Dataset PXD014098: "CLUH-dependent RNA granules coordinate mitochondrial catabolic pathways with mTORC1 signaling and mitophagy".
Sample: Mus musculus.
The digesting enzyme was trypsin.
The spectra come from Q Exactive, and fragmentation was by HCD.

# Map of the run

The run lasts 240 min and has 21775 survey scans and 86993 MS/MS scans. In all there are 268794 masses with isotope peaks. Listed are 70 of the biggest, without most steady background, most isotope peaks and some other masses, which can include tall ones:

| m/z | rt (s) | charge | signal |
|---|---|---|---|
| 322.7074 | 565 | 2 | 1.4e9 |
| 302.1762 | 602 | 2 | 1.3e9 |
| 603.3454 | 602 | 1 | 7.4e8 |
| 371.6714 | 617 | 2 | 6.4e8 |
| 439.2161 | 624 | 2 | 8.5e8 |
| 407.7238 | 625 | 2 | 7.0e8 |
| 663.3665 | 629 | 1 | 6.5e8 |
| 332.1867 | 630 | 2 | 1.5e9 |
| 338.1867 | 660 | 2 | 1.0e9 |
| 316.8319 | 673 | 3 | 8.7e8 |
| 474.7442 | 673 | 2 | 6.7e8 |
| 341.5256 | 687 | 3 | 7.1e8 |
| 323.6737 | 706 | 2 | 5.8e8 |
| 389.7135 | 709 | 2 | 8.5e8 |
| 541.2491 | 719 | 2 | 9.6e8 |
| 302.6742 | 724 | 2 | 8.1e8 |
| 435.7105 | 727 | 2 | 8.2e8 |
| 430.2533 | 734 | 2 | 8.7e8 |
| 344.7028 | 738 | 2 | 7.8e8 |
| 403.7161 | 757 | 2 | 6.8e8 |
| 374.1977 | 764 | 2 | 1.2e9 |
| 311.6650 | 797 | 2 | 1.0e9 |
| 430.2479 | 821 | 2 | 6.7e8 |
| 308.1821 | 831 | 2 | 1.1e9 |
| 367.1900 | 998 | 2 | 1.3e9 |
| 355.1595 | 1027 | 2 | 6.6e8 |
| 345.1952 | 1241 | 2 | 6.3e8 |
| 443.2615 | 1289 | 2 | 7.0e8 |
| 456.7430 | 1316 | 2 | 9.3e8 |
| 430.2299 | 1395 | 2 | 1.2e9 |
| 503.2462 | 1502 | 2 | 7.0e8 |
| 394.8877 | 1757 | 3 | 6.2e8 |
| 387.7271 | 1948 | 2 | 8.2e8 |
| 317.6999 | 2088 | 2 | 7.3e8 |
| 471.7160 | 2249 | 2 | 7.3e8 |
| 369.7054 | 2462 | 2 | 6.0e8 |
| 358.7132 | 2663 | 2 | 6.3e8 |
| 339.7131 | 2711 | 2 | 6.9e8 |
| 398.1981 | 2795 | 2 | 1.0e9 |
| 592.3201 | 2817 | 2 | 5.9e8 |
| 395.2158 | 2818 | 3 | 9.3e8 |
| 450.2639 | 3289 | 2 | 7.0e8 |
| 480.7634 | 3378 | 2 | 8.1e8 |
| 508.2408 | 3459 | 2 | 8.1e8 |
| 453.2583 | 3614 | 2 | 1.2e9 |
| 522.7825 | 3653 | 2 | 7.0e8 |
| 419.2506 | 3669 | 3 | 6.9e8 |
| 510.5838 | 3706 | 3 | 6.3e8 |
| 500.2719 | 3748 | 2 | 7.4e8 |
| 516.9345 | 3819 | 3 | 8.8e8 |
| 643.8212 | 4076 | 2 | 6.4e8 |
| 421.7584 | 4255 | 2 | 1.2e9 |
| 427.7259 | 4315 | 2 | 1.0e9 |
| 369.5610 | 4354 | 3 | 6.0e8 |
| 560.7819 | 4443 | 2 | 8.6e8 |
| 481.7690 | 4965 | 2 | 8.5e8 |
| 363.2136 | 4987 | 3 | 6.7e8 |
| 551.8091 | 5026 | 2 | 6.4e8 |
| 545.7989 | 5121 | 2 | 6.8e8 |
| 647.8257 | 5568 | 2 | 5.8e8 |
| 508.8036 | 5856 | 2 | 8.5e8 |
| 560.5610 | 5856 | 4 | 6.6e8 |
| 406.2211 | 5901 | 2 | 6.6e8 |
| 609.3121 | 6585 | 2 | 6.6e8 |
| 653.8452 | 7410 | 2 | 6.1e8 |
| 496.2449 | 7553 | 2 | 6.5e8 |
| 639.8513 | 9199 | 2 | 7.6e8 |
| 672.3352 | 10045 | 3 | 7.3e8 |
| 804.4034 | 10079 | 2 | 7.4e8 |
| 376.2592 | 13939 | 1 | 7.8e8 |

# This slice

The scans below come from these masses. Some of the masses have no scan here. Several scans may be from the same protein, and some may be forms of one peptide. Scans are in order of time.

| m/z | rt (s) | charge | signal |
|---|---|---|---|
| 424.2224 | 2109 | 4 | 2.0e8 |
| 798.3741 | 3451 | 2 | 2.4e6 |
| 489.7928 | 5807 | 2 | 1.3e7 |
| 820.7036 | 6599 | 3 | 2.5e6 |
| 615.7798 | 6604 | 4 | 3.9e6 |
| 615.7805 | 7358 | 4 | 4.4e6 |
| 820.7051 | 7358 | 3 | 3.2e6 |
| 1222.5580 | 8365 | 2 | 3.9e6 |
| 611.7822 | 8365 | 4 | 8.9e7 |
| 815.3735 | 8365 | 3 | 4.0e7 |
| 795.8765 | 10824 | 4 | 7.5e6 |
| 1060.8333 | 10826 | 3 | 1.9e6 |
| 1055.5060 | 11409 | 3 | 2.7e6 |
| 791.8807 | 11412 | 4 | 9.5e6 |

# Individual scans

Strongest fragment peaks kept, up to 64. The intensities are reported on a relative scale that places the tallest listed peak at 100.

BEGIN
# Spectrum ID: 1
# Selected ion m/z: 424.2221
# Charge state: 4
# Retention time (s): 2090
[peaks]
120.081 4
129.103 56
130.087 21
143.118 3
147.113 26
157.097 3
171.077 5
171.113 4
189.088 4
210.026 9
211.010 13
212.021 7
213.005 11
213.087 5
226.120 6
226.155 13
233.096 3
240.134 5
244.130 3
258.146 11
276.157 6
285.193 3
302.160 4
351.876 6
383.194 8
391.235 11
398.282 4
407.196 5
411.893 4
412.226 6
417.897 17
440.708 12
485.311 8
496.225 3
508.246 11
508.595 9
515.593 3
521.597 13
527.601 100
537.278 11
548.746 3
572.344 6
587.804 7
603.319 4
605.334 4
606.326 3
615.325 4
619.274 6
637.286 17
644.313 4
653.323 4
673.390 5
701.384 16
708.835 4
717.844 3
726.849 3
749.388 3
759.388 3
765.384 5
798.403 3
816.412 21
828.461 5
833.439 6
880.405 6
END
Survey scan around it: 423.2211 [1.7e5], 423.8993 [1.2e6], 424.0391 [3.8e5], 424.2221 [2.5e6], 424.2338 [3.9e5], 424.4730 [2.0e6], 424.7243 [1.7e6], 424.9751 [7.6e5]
Peak labels: -
Leading candidate: none found

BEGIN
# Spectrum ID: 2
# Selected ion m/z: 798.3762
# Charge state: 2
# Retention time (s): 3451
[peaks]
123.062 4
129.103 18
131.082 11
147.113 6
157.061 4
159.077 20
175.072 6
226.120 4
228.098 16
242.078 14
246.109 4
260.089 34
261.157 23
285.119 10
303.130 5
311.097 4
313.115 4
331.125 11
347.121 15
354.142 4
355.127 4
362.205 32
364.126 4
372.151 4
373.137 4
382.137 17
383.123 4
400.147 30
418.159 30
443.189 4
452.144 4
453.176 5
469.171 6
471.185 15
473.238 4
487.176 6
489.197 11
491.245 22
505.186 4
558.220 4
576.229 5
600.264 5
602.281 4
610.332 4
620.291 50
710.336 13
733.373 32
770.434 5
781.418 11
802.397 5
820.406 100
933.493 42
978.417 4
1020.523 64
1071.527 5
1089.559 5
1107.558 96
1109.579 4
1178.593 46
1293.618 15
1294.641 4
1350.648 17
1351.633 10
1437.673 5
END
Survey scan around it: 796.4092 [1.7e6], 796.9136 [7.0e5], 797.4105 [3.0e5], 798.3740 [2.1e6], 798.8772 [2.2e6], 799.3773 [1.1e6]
Peak labels: 147.113 y1 +K, 261.157 y2 +N, 362.205 y3 +T, 491.245 y4 +E, 620.291 y5 +E, 733.373 y6 +I, 820.406 y7 +S, 933.493 y8 +L, 1020.523 y9 +S, 1107.558 y10 +S, 1178.593 y11 +A, 1293.618 y12 +D, 1350.648 y13 +G, 1437.673 y14 +S, 159.077 b2 +AS, 246.109 b3 +S, 303.130 b4 +G, 418.159 b5 +D, 489.197 b6 +A, 576.229 b7 +S, 129.103 y1-H2O, 473.238 y4-H2O, 602.281 y5-H2O, 802.397 y7-H2O, 710.336 y14-H2O^2, 228.098 b3-H2O, 285.119 b4-H2O, 400.147 b5-H2O, 471.185 b6-H2O, 558.220 b7-H2O, 131.082 a2, 157.061 internal SS-H2O, 175.072 internal SS, 242.078 internal SGD-H2O, 260.089 internal SGD, 331.125 internal SGDA, 347.121 internal SSGD
Leading candidate: ASSGDASSLSIEETNK
Reliability: 0.99
Other candidates: none found
Source protein: U4/U6.U5 tri-snRNP-associated protein 1 (Sart1, Q9Z315)

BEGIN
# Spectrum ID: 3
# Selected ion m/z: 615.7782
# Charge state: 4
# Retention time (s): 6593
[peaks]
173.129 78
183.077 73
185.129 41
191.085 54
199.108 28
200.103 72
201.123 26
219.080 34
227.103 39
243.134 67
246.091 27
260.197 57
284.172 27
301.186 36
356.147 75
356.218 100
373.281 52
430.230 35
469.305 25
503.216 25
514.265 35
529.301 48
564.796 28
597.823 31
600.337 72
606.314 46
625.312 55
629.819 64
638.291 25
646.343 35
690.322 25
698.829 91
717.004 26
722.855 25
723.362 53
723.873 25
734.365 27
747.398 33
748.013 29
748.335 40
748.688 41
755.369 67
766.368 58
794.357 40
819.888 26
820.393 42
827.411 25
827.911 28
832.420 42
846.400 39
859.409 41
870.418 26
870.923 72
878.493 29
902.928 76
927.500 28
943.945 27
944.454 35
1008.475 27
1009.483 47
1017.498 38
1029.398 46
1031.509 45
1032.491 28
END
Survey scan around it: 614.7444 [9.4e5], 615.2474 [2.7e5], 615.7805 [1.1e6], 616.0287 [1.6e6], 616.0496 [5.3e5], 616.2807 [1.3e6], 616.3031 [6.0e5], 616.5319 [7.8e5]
Peak labels: 284.172 y2 +HK, 625.312 y9^2, 698.829 y10^2 +M(+15.99), 755.369 y11^2 +I, 819.888 y12^2 +E, 870.418 y13^2 +T, 943.945 y14^2 +F, 1008.475 y15^2 +E, 748.013 y17^3 +PE, 219.080 b2 +MS, 690.322 y10-NH3^2, 191.085 a2, 820.393 y12^2 13C, 944.454 y14^2 13C
Leading candidate: MSPEEFTEIM(+15.99)NQREQFYHK
Reliability: 0.99
Other candidates: none found
Source protein: Hydroxymethylglutaryl-CoA synthase, mitochondrial (Hmgcs2, P54869)

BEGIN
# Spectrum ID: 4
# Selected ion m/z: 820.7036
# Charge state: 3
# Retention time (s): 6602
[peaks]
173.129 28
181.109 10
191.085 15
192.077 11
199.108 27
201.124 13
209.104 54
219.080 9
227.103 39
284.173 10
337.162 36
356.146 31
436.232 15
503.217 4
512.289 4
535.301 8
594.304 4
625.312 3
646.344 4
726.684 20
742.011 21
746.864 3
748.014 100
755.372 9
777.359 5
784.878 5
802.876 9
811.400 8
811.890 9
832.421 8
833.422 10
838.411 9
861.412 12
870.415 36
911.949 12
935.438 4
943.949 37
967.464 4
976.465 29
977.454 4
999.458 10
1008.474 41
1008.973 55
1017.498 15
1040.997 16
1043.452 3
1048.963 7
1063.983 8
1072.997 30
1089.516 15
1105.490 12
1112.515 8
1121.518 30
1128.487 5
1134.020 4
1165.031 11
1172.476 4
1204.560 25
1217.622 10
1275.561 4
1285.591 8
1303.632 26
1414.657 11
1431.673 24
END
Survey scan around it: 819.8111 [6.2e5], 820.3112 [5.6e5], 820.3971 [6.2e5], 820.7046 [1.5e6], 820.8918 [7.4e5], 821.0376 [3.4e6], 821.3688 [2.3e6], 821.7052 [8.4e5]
Same neutral mass as scan 3, in a different charge state and at about the same time. Recurring here: that scan's b2, y2, y9^2, y11^2, y13^2, y14^2, y15^2 and y17^3.
Peak labels: 284.173 y2 +HK, 594.304 y4 +FY, 625.312 y9^2, 755.372 y11^2 +IM(+15.99), 870.415 y13^2 +TE, 943.949 y14^2 +F, 1008.474 y15^2 +E, 1072.997 y16^2 +E, 1121.518 y17^2 +P, 748.014 y17^3, 1165.031 y18^2 +S, 219.080 b2 +MS, 746.864 y11-NH3^2, 838.411 y13-CH4SO^2, 861.412 y13-H2O^2, 911.949 y14-CH4SO^2, 935.438 y14-NH3^2, 976.465 y15-CH4SO^2, 999.458 y15-H2O^2, 1040.997 y16-CH4SO^2, 1063.983 y16-H2O^2, 1089.516 y17-CH4SO^2, 1112.515 y17-H2O^2, 191.085 a2, 356.146 internal PEE, 503.217 internal PEEF, 1008.973 y15^2 13C
Leading candidate: MSPEEFTEIM(+15.99)NQREQFYHK
Reliability: 0.99
Other candidates: none found
Source protein: Hydroxymethylglutaryl-CoA synthase, mitochondrial (Hmgcs2, P54869)

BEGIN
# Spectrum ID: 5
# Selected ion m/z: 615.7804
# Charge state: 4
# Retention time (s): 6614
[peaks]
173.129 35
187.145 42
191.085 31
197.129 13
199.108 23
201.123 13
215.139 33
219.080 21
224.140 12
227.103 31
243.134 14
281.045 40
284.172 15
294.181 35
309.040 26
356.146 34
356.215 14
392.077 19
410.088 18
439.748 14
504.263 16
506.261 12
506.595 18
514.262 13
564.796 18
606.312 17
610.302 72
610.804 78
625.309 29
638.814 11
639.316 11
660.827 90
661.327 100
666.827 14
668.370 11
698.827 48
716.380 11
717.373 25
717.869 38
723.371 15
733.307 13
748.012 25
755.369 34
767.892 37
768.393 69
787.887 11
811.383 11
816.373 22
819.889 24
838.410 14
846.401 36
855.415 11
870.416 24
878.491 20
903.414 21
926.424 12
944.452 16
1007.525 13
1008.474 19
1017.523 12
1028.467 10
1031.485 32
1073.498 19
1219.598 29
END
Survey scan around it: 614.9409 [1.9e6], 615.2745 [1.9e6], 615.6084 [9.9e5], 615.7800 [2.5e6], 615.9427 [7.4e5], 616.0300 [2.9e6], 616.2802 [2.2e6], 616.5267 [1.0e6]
Same neutral mass as scan 4, in a different charge state and at about the same time. The peaks in common include that scan's b2, y2, y9^2, y11^2, y13^2, y15^2 and y17^3.
Peak labels: 284.172 y2 +HK, 1007.525 y7, 504.263 y7^2, 625.309 y9^2 +NQ, 698.827 y10^2 +M(+15.99), 755.369 y11^2 +I, 819.889 y12^2 +E, 870.416 y13^2 +T, 1008.474 y15^2 +EF, 748.012 y17^3 +PE, 219.080 b2 +MS, 666.827 y10-CH4SO^2, 723.371 y11-CH4SO^2, 787.887 y12-CH4SO^2, 811.383 y12-NH3^2, 838.410 y13-CH4SO^2, 191.085 a2
Leading candidate: MSPEEFTEIM(+15.99)NQREQFYHK
Reliability: 0.99
Other candidates: none found
Source protein: Hydroxymethylglutaryl-CoA synthase, mitochondrial (Hmgcs2, P54869)

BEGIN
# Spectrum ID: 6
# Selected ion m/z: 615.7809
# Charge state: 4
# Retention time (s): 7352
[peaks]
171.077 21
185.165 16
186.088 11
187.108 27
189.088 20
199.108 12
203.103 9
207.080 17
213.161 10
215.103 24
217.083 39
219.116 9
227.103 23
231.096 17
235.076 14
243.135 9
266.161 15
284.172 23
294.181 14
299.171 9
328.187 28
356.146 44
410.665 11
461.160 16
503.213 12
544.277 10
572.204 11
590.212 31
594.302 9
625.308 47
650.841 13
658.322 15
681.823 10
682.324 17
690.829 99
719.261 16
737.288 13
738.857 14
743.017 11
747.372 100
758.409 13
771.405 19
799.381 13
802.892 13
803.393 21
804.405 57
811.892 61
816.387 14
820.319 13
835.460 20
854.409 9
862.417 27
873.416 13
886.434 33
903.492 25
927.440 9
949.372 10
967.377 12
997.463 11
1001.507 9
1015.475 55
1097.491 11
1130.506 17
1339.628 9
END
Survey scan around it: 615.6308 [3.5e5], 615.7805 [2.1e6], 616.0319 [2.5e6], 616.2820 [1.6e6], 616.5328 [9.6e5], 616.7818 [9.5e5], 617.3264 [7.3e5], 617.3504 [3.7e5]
Same neutral mass as scan 4, in a different charge state, but 12 min later. A modification may sit on another residue here, which would move the fragments between the two sites. The peaks in common include that scan's y2, y4 and y9^2.
Peak labels: 284.172 y2 +HK, 594.302 y4 +FY, 625.308 y9^2, 690.829 y10^2 +M, 747.372 y11^2 +I, 811.892 y12^2 +E, 862.417 y13^2 +T, 235.076 b2 +M(+15.99)S, 590.212 b5 +PEE, 737.288 b6 +F, 967.377 b8 +TE, 266.161 y2-H2O, 681.823 y10-H2O^2, 738.857 y11-NH3^2, 802.892 y12-H2O^2, 927.440 y14-NH3^2, 171.077 b2-CH4SO, 572.204 b5-H2O, 820.319 b7-H2O, 207.080 a2, 199.108 internal PE-CO, 203.103 internal TE-CO, 227.103 internal PE, 231.096 internal TE, 243.135 internal EI, 356.146 internal PEE, 503.213 internal PEEF, 803.393 y12-H2O^2 13C
Leading candidate: M(+15.99)SPEEFTEIMNQREQFYHK
Reliability: 0.99
Other candidates: none found
Source protein: Hydroxymethylglutaryl-CoA synthase, mitochondrial (Hmgcs2, P54869)

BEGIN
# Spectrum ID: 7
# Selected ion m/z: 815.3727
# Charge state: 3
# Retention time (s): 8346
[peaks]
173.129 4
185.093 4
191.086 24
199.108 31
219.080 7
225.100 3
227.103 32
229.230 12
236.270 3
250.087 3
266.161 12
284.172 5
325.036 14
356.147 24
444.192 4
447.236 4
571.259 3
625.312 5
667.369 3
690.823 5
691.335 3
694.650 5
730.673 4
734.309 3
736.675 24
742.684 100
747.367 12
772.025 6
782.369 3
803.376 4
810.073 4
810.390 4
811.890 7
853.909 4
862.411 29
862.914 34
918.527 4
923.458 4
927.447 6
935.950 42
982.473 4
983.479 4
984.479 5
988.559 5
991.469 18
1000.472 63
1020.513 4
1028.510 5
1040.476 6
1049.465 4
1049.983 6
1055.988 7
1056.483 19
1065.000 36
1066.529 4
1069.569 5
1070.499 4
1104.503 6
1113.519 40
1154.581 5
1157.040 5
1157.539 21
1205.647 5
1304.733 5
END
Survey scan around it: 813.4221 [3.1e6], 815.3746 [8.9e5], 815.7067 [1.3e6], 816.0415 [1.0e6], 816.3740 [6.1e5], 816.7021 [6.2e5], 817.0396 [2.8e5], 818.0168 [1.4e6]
Against scan 3, the neutral mass is about 15.99 Da lighter. Recurring here: scan 3's b2, y2 and y9^2. Shifted by that mass, divided by the ion's charge: scan 3's y10^2 to 690.823, y11^2 to 747.367, y12^2 to 811.890, y13^2 to 862.411, y14^2 to 935.950.
Peak labels: 284.172 y2 +HK, 447.236 y3 +Y, 625.312 y9^2, 690.823 y10^2 +M, 747.367 y11^2 +I, 811.890 y12^2 +E, 862.411 y13^2 +T, 935.950 y14^2 +F, 1000.472 y15^2 +E, 1065.000 y16^2 +E, 1113.519 y17^2 +P, 742.684 y17^3, 1157.040 y18^2 +S, 219.080 b2 +MS, 266.161 y2-H2O, 803.376 y12-NH3^2, 853.909 y13-NH3^2, 927.447 y14-NH3^2, 991.469 y15-H2O^2, 1055.988 y16-H2O^2, 1056.483 y16-NH3^2, 1104.503 y17-H2O^2, 191.086 a2, 185.093 internal SP, 199.108 internal PE-CO, 227.103 internal PE, 356.147 internal PEE, 862.914 y13^2 13C
Leading candidate: MSPEEFTEIMNQREQFYHK
Reliability: 0.99
Other candidates: none found
Source protein: Hydroxymethylglutaryl-CoA synthase, mitochondrial (Hmgcs2, P54869)

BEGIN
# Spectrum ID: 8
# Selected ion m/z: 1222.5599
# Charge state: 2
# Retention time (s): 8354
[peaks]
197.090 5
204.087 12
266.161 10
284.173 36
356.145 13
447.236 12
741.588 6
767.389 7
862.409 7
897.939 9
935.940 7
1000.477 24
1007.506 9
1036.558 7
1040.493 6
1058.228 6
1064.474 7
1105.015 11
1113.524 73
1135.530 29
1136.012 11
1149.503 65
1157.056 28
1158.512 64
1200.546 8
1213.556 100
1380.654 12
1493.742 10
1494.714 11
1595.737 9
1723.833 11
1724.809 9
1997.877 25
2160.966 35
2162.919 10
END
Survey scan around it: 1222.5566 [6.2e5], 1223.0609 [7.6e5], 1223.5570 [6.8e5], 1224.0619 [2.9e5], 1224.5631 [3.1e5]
The same neutral mass as scan 7, at another charge and at about the same time. Shared peaks include scan 7's y2, y3, y13^2, y14^2, y15^2, y17^2 and y18^2.
Peak labels: 284.173 y2 +HK, 447.236 y3 +Y, 1007.506 y7, 1380.654 y10 +MNQ, 1493.742 y11 +I, 1723.833 y13 +TE, 862.409 y13^2, 935.940 y14^2 +F, 1000.477 y15^2 +E, 1113.524 y17^2 +PE, 1157.056 y18^2 +S, 1064.474 b9, 1997.877 b16, 2160.966 b17 +Y, 1149.503 b18^2 +H, 266.161 y2-H2O, 1105.015 y17-NH3^2, 1213.556 p-H2O^2, 356.145 internal PEE
Leading candidate: MSPEEFTEIMNQREQFYHK
Reliability: 0.99
Other candidates: none found
Source protein: Hydroxymethylglutaryl-CoA synthase, mitochondrial (Hmgcs2, P54869)

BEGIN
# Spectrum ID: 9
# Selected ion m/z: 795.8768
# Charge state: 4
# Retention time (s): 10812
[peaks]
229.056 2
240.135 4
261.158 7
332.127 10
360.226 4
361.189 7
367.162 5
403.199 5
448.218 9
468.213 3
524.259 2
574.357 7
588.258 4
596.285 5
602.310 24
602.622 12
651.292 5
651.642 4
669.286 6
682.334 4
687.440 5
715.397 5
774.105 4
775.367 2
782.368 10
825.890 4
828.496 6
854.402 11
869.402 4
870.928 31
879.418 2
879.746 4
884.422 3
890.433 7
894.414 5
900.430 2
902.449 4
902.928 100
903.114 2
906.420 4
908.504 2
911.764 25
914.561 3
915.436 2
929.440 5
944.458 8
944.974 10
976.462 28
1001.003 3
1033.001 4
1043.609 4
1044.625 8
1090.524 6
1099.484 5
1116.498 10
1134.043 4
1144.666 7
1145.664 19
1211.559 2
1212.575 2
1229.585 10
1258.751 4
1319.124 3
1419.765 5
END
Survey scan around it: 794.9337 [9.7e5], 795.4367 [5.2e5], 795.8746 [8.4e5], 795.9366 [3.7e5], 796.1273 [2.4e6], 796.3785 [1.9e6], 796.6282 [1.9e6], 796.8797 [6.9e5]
Peak labels: 588.258 y4, 682.334 y10^2, 775.367 y11^2 +W, 825.890 y12^2 +T, 854.402 y13^2 +G, 902.928 y14^2 +P, 976.462 y15^2 +F, 1033.001 y16^2 +L, 879.418 y22^3, 911.764 y23^3 +P, 361.189 b3 +VNF, 448.218 b4 +S, 1116.498 b11, 1229.585 b12 +L, 524.259 y4-CH4SO, 870.928 y14-CH4SO^2, 894.414 y14-NH3^2, 944.458 y15-CH4SO^2, 1001.003 y16-CH4SO^2, 1099.484 b11-NH3, 367.162 internal PPGD, 403.199 internal FPGT, 468.213 internal PPGDT, 879.746 y22^3 13C
Leading candidate: VNFSPPGDTSNLFPGTWYLERVDEM(+15.99)HR
Reliability: 0.90
Other candidates: none found
Source protein: Hydroxymethylglutaryl-CoA synthase, mitochondrial (Hmgcs2, P54869)

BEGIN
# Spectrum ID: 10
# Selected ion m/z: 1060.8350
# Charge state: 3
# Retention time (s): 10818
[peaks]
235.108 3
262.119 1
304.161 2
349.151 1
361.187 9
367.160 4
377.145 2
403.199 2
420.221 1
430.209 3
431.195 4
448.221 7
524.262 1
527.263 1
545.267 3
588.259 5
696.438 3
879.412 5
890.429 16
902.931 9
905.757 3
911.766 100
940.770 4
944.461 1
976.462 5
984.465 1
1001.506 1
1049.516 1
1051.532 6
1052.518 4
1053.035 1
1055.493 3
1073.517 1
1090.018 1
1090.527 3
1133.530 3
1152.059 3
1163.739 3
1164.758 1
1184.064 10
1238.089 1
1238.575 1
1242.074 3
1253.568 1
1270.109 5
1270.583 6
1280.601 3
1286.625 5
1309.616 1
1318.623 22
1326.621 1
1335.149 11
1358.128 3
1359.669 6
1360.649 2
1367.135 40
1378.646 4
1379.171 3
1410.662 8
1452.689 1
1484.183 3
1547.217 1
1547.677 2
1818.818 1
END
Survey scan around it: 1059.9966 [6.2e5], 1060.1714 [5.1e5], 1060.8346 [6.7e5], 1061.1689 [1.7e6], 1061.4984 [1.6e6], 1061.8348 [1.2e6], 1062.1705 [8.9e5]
Same neutral mass as scan 9, in a different charge state and at about the same time. The peaks in common include that scan's b3, b4, y4, y14^2 and y15^2.
Peak labels: 588.259 y4, 902.931 y14^2, 976.462 y15^2 +F, 1090.018 y17^2 +NL, 1133.530 y18^2 +S, 1184.064 y19^2 +T, 1270.109 y21^2 +GD, 1318.623 y22^2 +P, 1367.135 y23^2 +P, 1410.662 y24^2 +S, 940.770 y24^3, 1484.183 y25^2 +F, 361.187 b3 +VNF, 448.221 b4 +S, 545.267 b5 +P, 524.262 y4-CH4SO, 944.461 y15-CH4SO^2, 1152.059 y19-CH4SO^2, 1238.089 y21-CH4SO^2, 1286.625 y22-CH4SO^2, 1309.616 y22-H2O^2, 1335.149 y23-CH4SO^2, 1358.128 y23-H2O^2, 430.209 b4-H2O, 431.195 b4-NH3, 527.263 b5-H2O, 349.151 internal NFS, 367.160 internal PPGD, 403.199 internal FPGT
Leading candidate: VNFSPPGDTSNLFPGTWYLERVDEM(+15.99)HR
Reliability: 0.90
Other candidates: none found
Source protein: Hydroxymethylglutaryl-CoA synthase, mitochondrial (Hmgcs2, P54869)

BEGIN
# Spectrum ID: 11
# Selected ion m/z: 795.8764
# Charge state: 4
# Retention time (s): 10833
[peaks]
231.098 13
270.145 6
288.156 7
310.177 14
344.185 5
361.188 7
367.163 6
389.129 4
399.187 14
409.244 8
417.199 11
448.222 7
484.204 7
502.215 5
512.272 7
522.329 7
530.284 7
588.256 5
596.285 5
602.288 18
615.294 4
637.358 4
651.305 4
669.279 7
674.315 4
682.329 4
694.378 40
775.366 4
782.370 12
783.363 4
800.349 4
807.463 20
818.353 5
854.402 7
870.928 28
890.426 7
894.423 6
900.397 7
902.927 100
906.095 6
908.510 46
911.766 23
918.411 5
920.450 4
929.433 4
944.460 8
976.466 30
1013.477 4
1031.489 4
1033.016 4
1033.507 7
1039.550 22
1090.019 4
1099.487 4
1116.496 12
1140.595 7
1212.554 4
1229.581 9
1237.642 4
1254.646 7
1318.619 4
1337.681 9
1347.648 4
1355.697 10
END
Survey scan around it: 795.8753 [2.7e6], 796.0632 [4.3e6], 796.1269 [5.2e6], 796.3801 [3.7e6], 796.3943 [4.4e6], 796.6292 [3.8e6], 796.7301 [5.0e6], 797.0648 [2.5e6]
The same precursor as scan 9 and at about the same time. Shared peaks include that scan's y4, y10^2, y11^2, y13^2, y14^2, y15^2, y16^2 and y23^3.
Peak labels: 588.256 y4, 682.329 y10^2, 775.366 y11^2 +W, 854.402 y13^2 +GT, 902.927 y14^2 +P, 602.288 y14^3, 976.466 y15^2 +F, 651.305 y15^3, 1033.016 y16^2 +L, 1090.019 y17^2 +N, 1318.619 y22^2, 911.766 y23^3 +P, 361.188 b3 +VNF, 448.222 b4 +S, 1116.496 b11, 1229.581 b12 +L, 870.928 y14-CH4SO^2, 894.423 y14-NH3^2, 944.460 y15-CH4SO^2, 1099.487 b11-NH3, 1212.554 b12-NH3, 367.163 internal PPGD
Leading candidate: VNFSPPGDTSNLFPGTWYLERVDEM(+15.99)HR
Reliability: 0.90
Other candidates: none found
Source protein: Hydroxymethylglutaryl-CoA synthase, mitochondrial (Hmgcs2, P54869)

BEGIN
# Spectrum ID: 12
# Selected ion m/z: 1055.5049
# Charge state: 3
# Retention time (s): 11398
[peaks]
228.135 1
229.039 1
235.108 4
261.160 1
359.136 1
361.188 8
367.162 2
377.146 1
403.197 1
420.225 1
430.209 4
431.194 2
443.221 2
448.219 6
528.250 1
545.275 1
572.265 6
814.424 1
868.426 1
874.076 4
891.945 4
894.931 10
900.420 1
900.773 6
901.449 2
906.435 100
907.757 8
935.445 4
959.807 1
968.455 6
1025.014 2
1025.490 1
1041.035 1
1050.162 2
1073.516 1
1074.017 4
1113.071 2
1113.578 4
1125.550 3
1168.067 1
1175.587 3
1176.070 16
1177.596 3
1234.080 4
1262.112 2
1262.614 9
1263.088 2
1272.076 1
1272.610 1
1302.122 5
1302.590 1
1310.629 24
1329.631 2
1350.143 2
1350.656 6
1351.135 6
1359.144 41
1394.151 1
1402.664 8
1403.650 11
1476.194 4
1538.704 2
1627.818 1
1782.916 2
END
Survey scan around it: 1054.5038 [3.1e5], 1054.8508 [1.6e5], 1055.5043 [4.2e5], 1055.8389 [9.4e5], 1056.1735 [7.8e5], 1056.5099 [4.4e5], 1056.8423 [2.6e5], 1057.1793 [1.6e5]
Against scan 11, the neutral mass is about 15.98 Da lighter. Shared peaks include scan 11's b3 and b4. Shifted by that mass, divided by the ion's charge: scan 11's y4 to 572.265, y14^2 to 894.931, y15^2 to 968.455, y16^2 to 1025.014, y22^2 to 1310.629.
Peak labels: 443.221 y3 +MHR, 572.265 y4 +E, 894.931 y14^2, 968.455 y15^2 +F, 1025.014 y16^2 +L, 1125.550 y18^2 +SN, 1176.070 y19^2 +T, 1262.112 y21^2 +GD, 1310.629 y22^2 +P, 1359.144 y23^2 +P, 1402.664 y24^2 +S, 935.445 y24^3, 1476.194 y25^2 +F, 361.188 b3 +VNF, 448.219 b4 +S, 545.275 b5 +P, 1329.631 y10-H2O, 1073.516 y17-NH3^2, 1302.122 y22-NH3^2, 1350.143 y23-H2O^2, 1350.656 y23-NH3^2, 1394.151 y24-NH3^2, 430.209 b4-H2O, 431.194 b4-NH3, 528.250 b5-NH3, 420.225 a4, 228.135 internal NL, 235.108 internal FS, 261.160 internal LF, 367.162 internal PPGD, 403.197 internal FPGT
Leading candidate: VNFSPPGDTSNLFPGTWYLERVDEMHR
Reliability: 0.90
Other candidates: none found
Source protein: Hydroxymethylglutaryl-CoA synthase, mitochondrial (Hmgcs2, P54869)

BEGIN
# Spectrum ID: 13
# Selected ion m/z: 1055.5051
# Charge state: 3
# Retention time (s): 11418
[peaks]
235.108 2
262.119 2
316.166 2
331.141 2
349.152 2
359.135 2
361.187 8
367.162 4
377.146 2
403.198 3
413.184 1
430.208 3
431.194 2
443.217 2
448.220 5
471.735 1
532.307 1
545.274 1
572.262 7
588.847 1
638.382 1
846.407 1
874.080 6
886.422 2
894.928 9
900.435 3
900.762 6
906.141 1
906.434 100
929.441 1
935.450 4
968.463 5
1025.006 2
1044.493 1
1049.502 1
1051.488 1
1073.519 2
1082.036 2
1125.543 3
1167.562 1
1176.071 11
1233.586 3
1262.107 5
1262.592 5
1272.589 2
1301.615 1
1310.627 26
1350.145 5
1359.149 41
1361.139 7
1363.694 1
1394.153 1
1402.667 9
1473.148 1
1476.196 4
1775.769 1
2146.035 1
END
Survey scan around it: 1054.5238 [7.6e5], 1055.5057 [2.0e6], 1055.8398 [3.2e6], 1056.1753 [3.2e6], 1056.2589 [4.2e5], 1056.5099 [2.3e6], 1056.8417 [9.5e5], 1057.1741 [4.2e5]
The same precursor as scan 12 and at about the same time. Shared peaks include scan 12's y18^2, y19^2, y21^2, y22^2, y23^2, y24^2, y24^3 and y25^2.
Peak labels: 443.217 y3 +MHR, 572.262 y4 +E, 471.735 y7^2 +RVD, 846.407 y13^2, 894.928 y14^2 +P, 968.463 y15^2 +F, 1025.006 y16^2 +L, 1082.036 y17^2 +N, 1125.543 y18^2 +S, 1176.071 y19^2 +T, 1233.586 y20^2 +D, 1262.107 y21^2 +G, 1310.627 y22^2 +P, 1359.149 y23^2 +P, 1402.667 y24^2 +S, 935.450 y24^3, 1476.196 y25^2 +F, 361.187 b3 +VNF, 448.220 b4 +S, 545.274 b5 +P, 1167.562 y9-NH3, 886.422 y14-NH3^2, 2146.035 y17-NH3, 1073.519 y17-NH3^2, 1301.615 y22-H2O^2, 1350.145 y23-H2O^2, 1394.153 y24-NH3^2, 430.208 b4-H2O, 431.194 b4-NH3, 1049.502 p-H2O^3, 235.108 internal FS, 262.119 internal NF, 331.141 internal NFS-H2O, 349.152 internal NFS, 367.162 internal PPGD, 403.198 internal FPGT
Leading candidate: VNFSPPGDTSNLFPGTWYLERVDEMHR
Reliability: 0.99
Other candidates: none found
Source protein: Hydroxymethylglutaryl-CoA synthase, mitochondrial (Hmgcs2, P54869)

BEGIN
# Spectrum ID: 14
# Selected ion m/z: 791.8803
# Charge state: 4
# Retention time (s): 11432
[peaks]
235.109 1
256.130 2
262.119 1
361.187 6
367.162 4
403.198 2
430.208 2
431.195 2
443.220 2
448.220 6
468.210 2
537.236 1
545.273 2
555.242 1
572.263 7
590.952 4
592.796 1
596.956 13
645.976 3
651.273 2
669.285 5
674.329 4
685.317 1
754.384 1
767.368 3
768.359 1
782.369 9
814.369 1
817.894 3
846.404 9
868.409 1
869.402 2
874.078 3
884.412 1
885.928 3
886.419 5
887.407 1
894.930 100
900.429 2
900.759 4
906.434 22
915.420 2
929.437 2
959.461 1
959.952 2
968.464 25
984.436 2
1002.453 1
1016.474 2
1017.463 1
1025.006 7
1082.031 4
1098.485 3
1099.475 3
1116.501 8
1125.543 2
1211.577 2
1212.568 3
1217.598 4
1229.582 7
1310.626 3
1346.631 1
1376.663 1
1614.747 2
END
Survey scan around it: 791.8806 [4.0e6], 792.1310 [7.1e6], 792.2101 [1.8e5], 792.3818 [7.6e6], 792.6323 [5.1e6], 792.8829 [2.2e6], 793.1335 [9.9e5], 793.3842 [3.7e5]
Same neutral mass as scan 12, at another charge. The peaks in common include that scan's b5, y3, y4, y14^2, y15^2, y16^2, y18^2 and y22^2.
Peak labels: 443.220 y3 +MHR, 572.263 y4 +E, 592.796 y9^2, 674.329 y10^2 +Y, 767.368 y11^2 +W, 817.894 y12^2 +T, 846.404 y13^2 +G, 894.930 y14^2 +P, 596.956 y14^3, 968.464 y15^2 +F, 645.976 y15^3, 1025.006 y16^2 +L, 1082.031 y17^2 +N, 1125.543 y18^2 +S, 1310.626 y22^2, 874.078 y22^3, 906.434 y23^3 +P, 361.187 b3 +VNF, 448.220 b4 +S, 545.273 b5 +P, 814.369 b8 +PGD, 915.420 b9 +T, 1002.453 b10 +S, 1116.501 b11 +N, 1229.582 b12 +L, 1376.663 b13 +F, 669.285 y5-H2O, 885.928 y14-H2O^2, 886.419 y14-NH3^2, 959.461 y15-H2O^2, 959.952 y15-NH3^2, 430.208 b4-H2O, 431.195 b4-NH3, 984.436 b10-H2O, 1098.485 b11-H2O, 1099.475 b11-NH3, 1211.577 b12-H2O, 1614.747 b16-NH3, 235.109 internal FS, 256.130 internal PGT, 262.119 internal NF, 367.162 internal PPGD, 403.198 internal FPGT, 468.210 internal PPGDT, 555.242 internal PPGDTS
Leading candidate: VNFSPPGDTSNLFPGTWYLERVDEMHR
Reliability: 0.99
Other candidates: none found
Source protein: Hydroxymethylglutaryl-CoA synthase, mitochondrial (Hmgcs2, P54869)

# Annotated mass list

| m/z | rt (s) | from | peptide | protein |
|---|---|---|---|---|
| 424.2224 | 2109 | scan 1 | unknown | - |
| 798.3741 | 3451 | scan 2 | ASSGDASSLSIEETNK | Sart1 |
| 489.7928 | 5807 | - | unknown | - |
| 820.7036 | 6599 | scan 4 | MSPEEFTEIM(+15.99)NQREQFYHK | Hmgcs2 |
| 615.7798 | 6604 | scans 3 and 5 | MSPEEFTEIM(+15.99)NQREQFYHK | Hmgcs2 |
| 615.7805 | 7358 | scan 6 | M(+15.99)SPEEFTEIMNQREQFYHK | Hmgcs2 |
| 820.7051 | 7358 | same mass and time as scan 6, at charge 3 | M(+15.99)SPEEFTEIMNQREQFYHK | Hmgcs2 |
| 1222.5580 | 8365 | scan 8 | MSPEEFTEIMNQREQFYHK | Hmgcs2 |
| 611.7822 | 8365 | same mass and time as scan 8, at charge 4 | MSPEEFTEIMNQREQFYHK | Hmgcs2 |
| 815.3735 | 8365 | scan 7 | MSPEEFTEIMNQREQFYHK | Hmgcs2 |
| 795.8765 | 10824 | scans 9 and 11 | VNFSPPGDTSNLFPGTWYLERVDEM(+15.99)HR | Hmgcs2 |
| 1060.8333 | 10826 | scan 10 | VNFSPPGDTSNLFPGTWYLERVDEM(+15.99)HR | Hmgcs2 |
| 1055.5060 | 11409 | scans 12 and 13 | VNFSPPGDTSNLFPGTWYLERVDEMHR | Hmgcs2 |
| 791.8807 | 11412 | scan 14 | VNFSPPGDTSNLFPGTWYLERVDEMHR | Hmgcs2 |

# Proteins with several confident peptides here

- Scans 3, 4, 5, 6, 7, 8, 9, 10, 11, 12, 13 and 14: 2 peptides of Hydroxymethylglutaryl-CoA synthase, mitochondrial (Hmgcs2, P54869). These scans cover residues 455-500 of its 508 residues.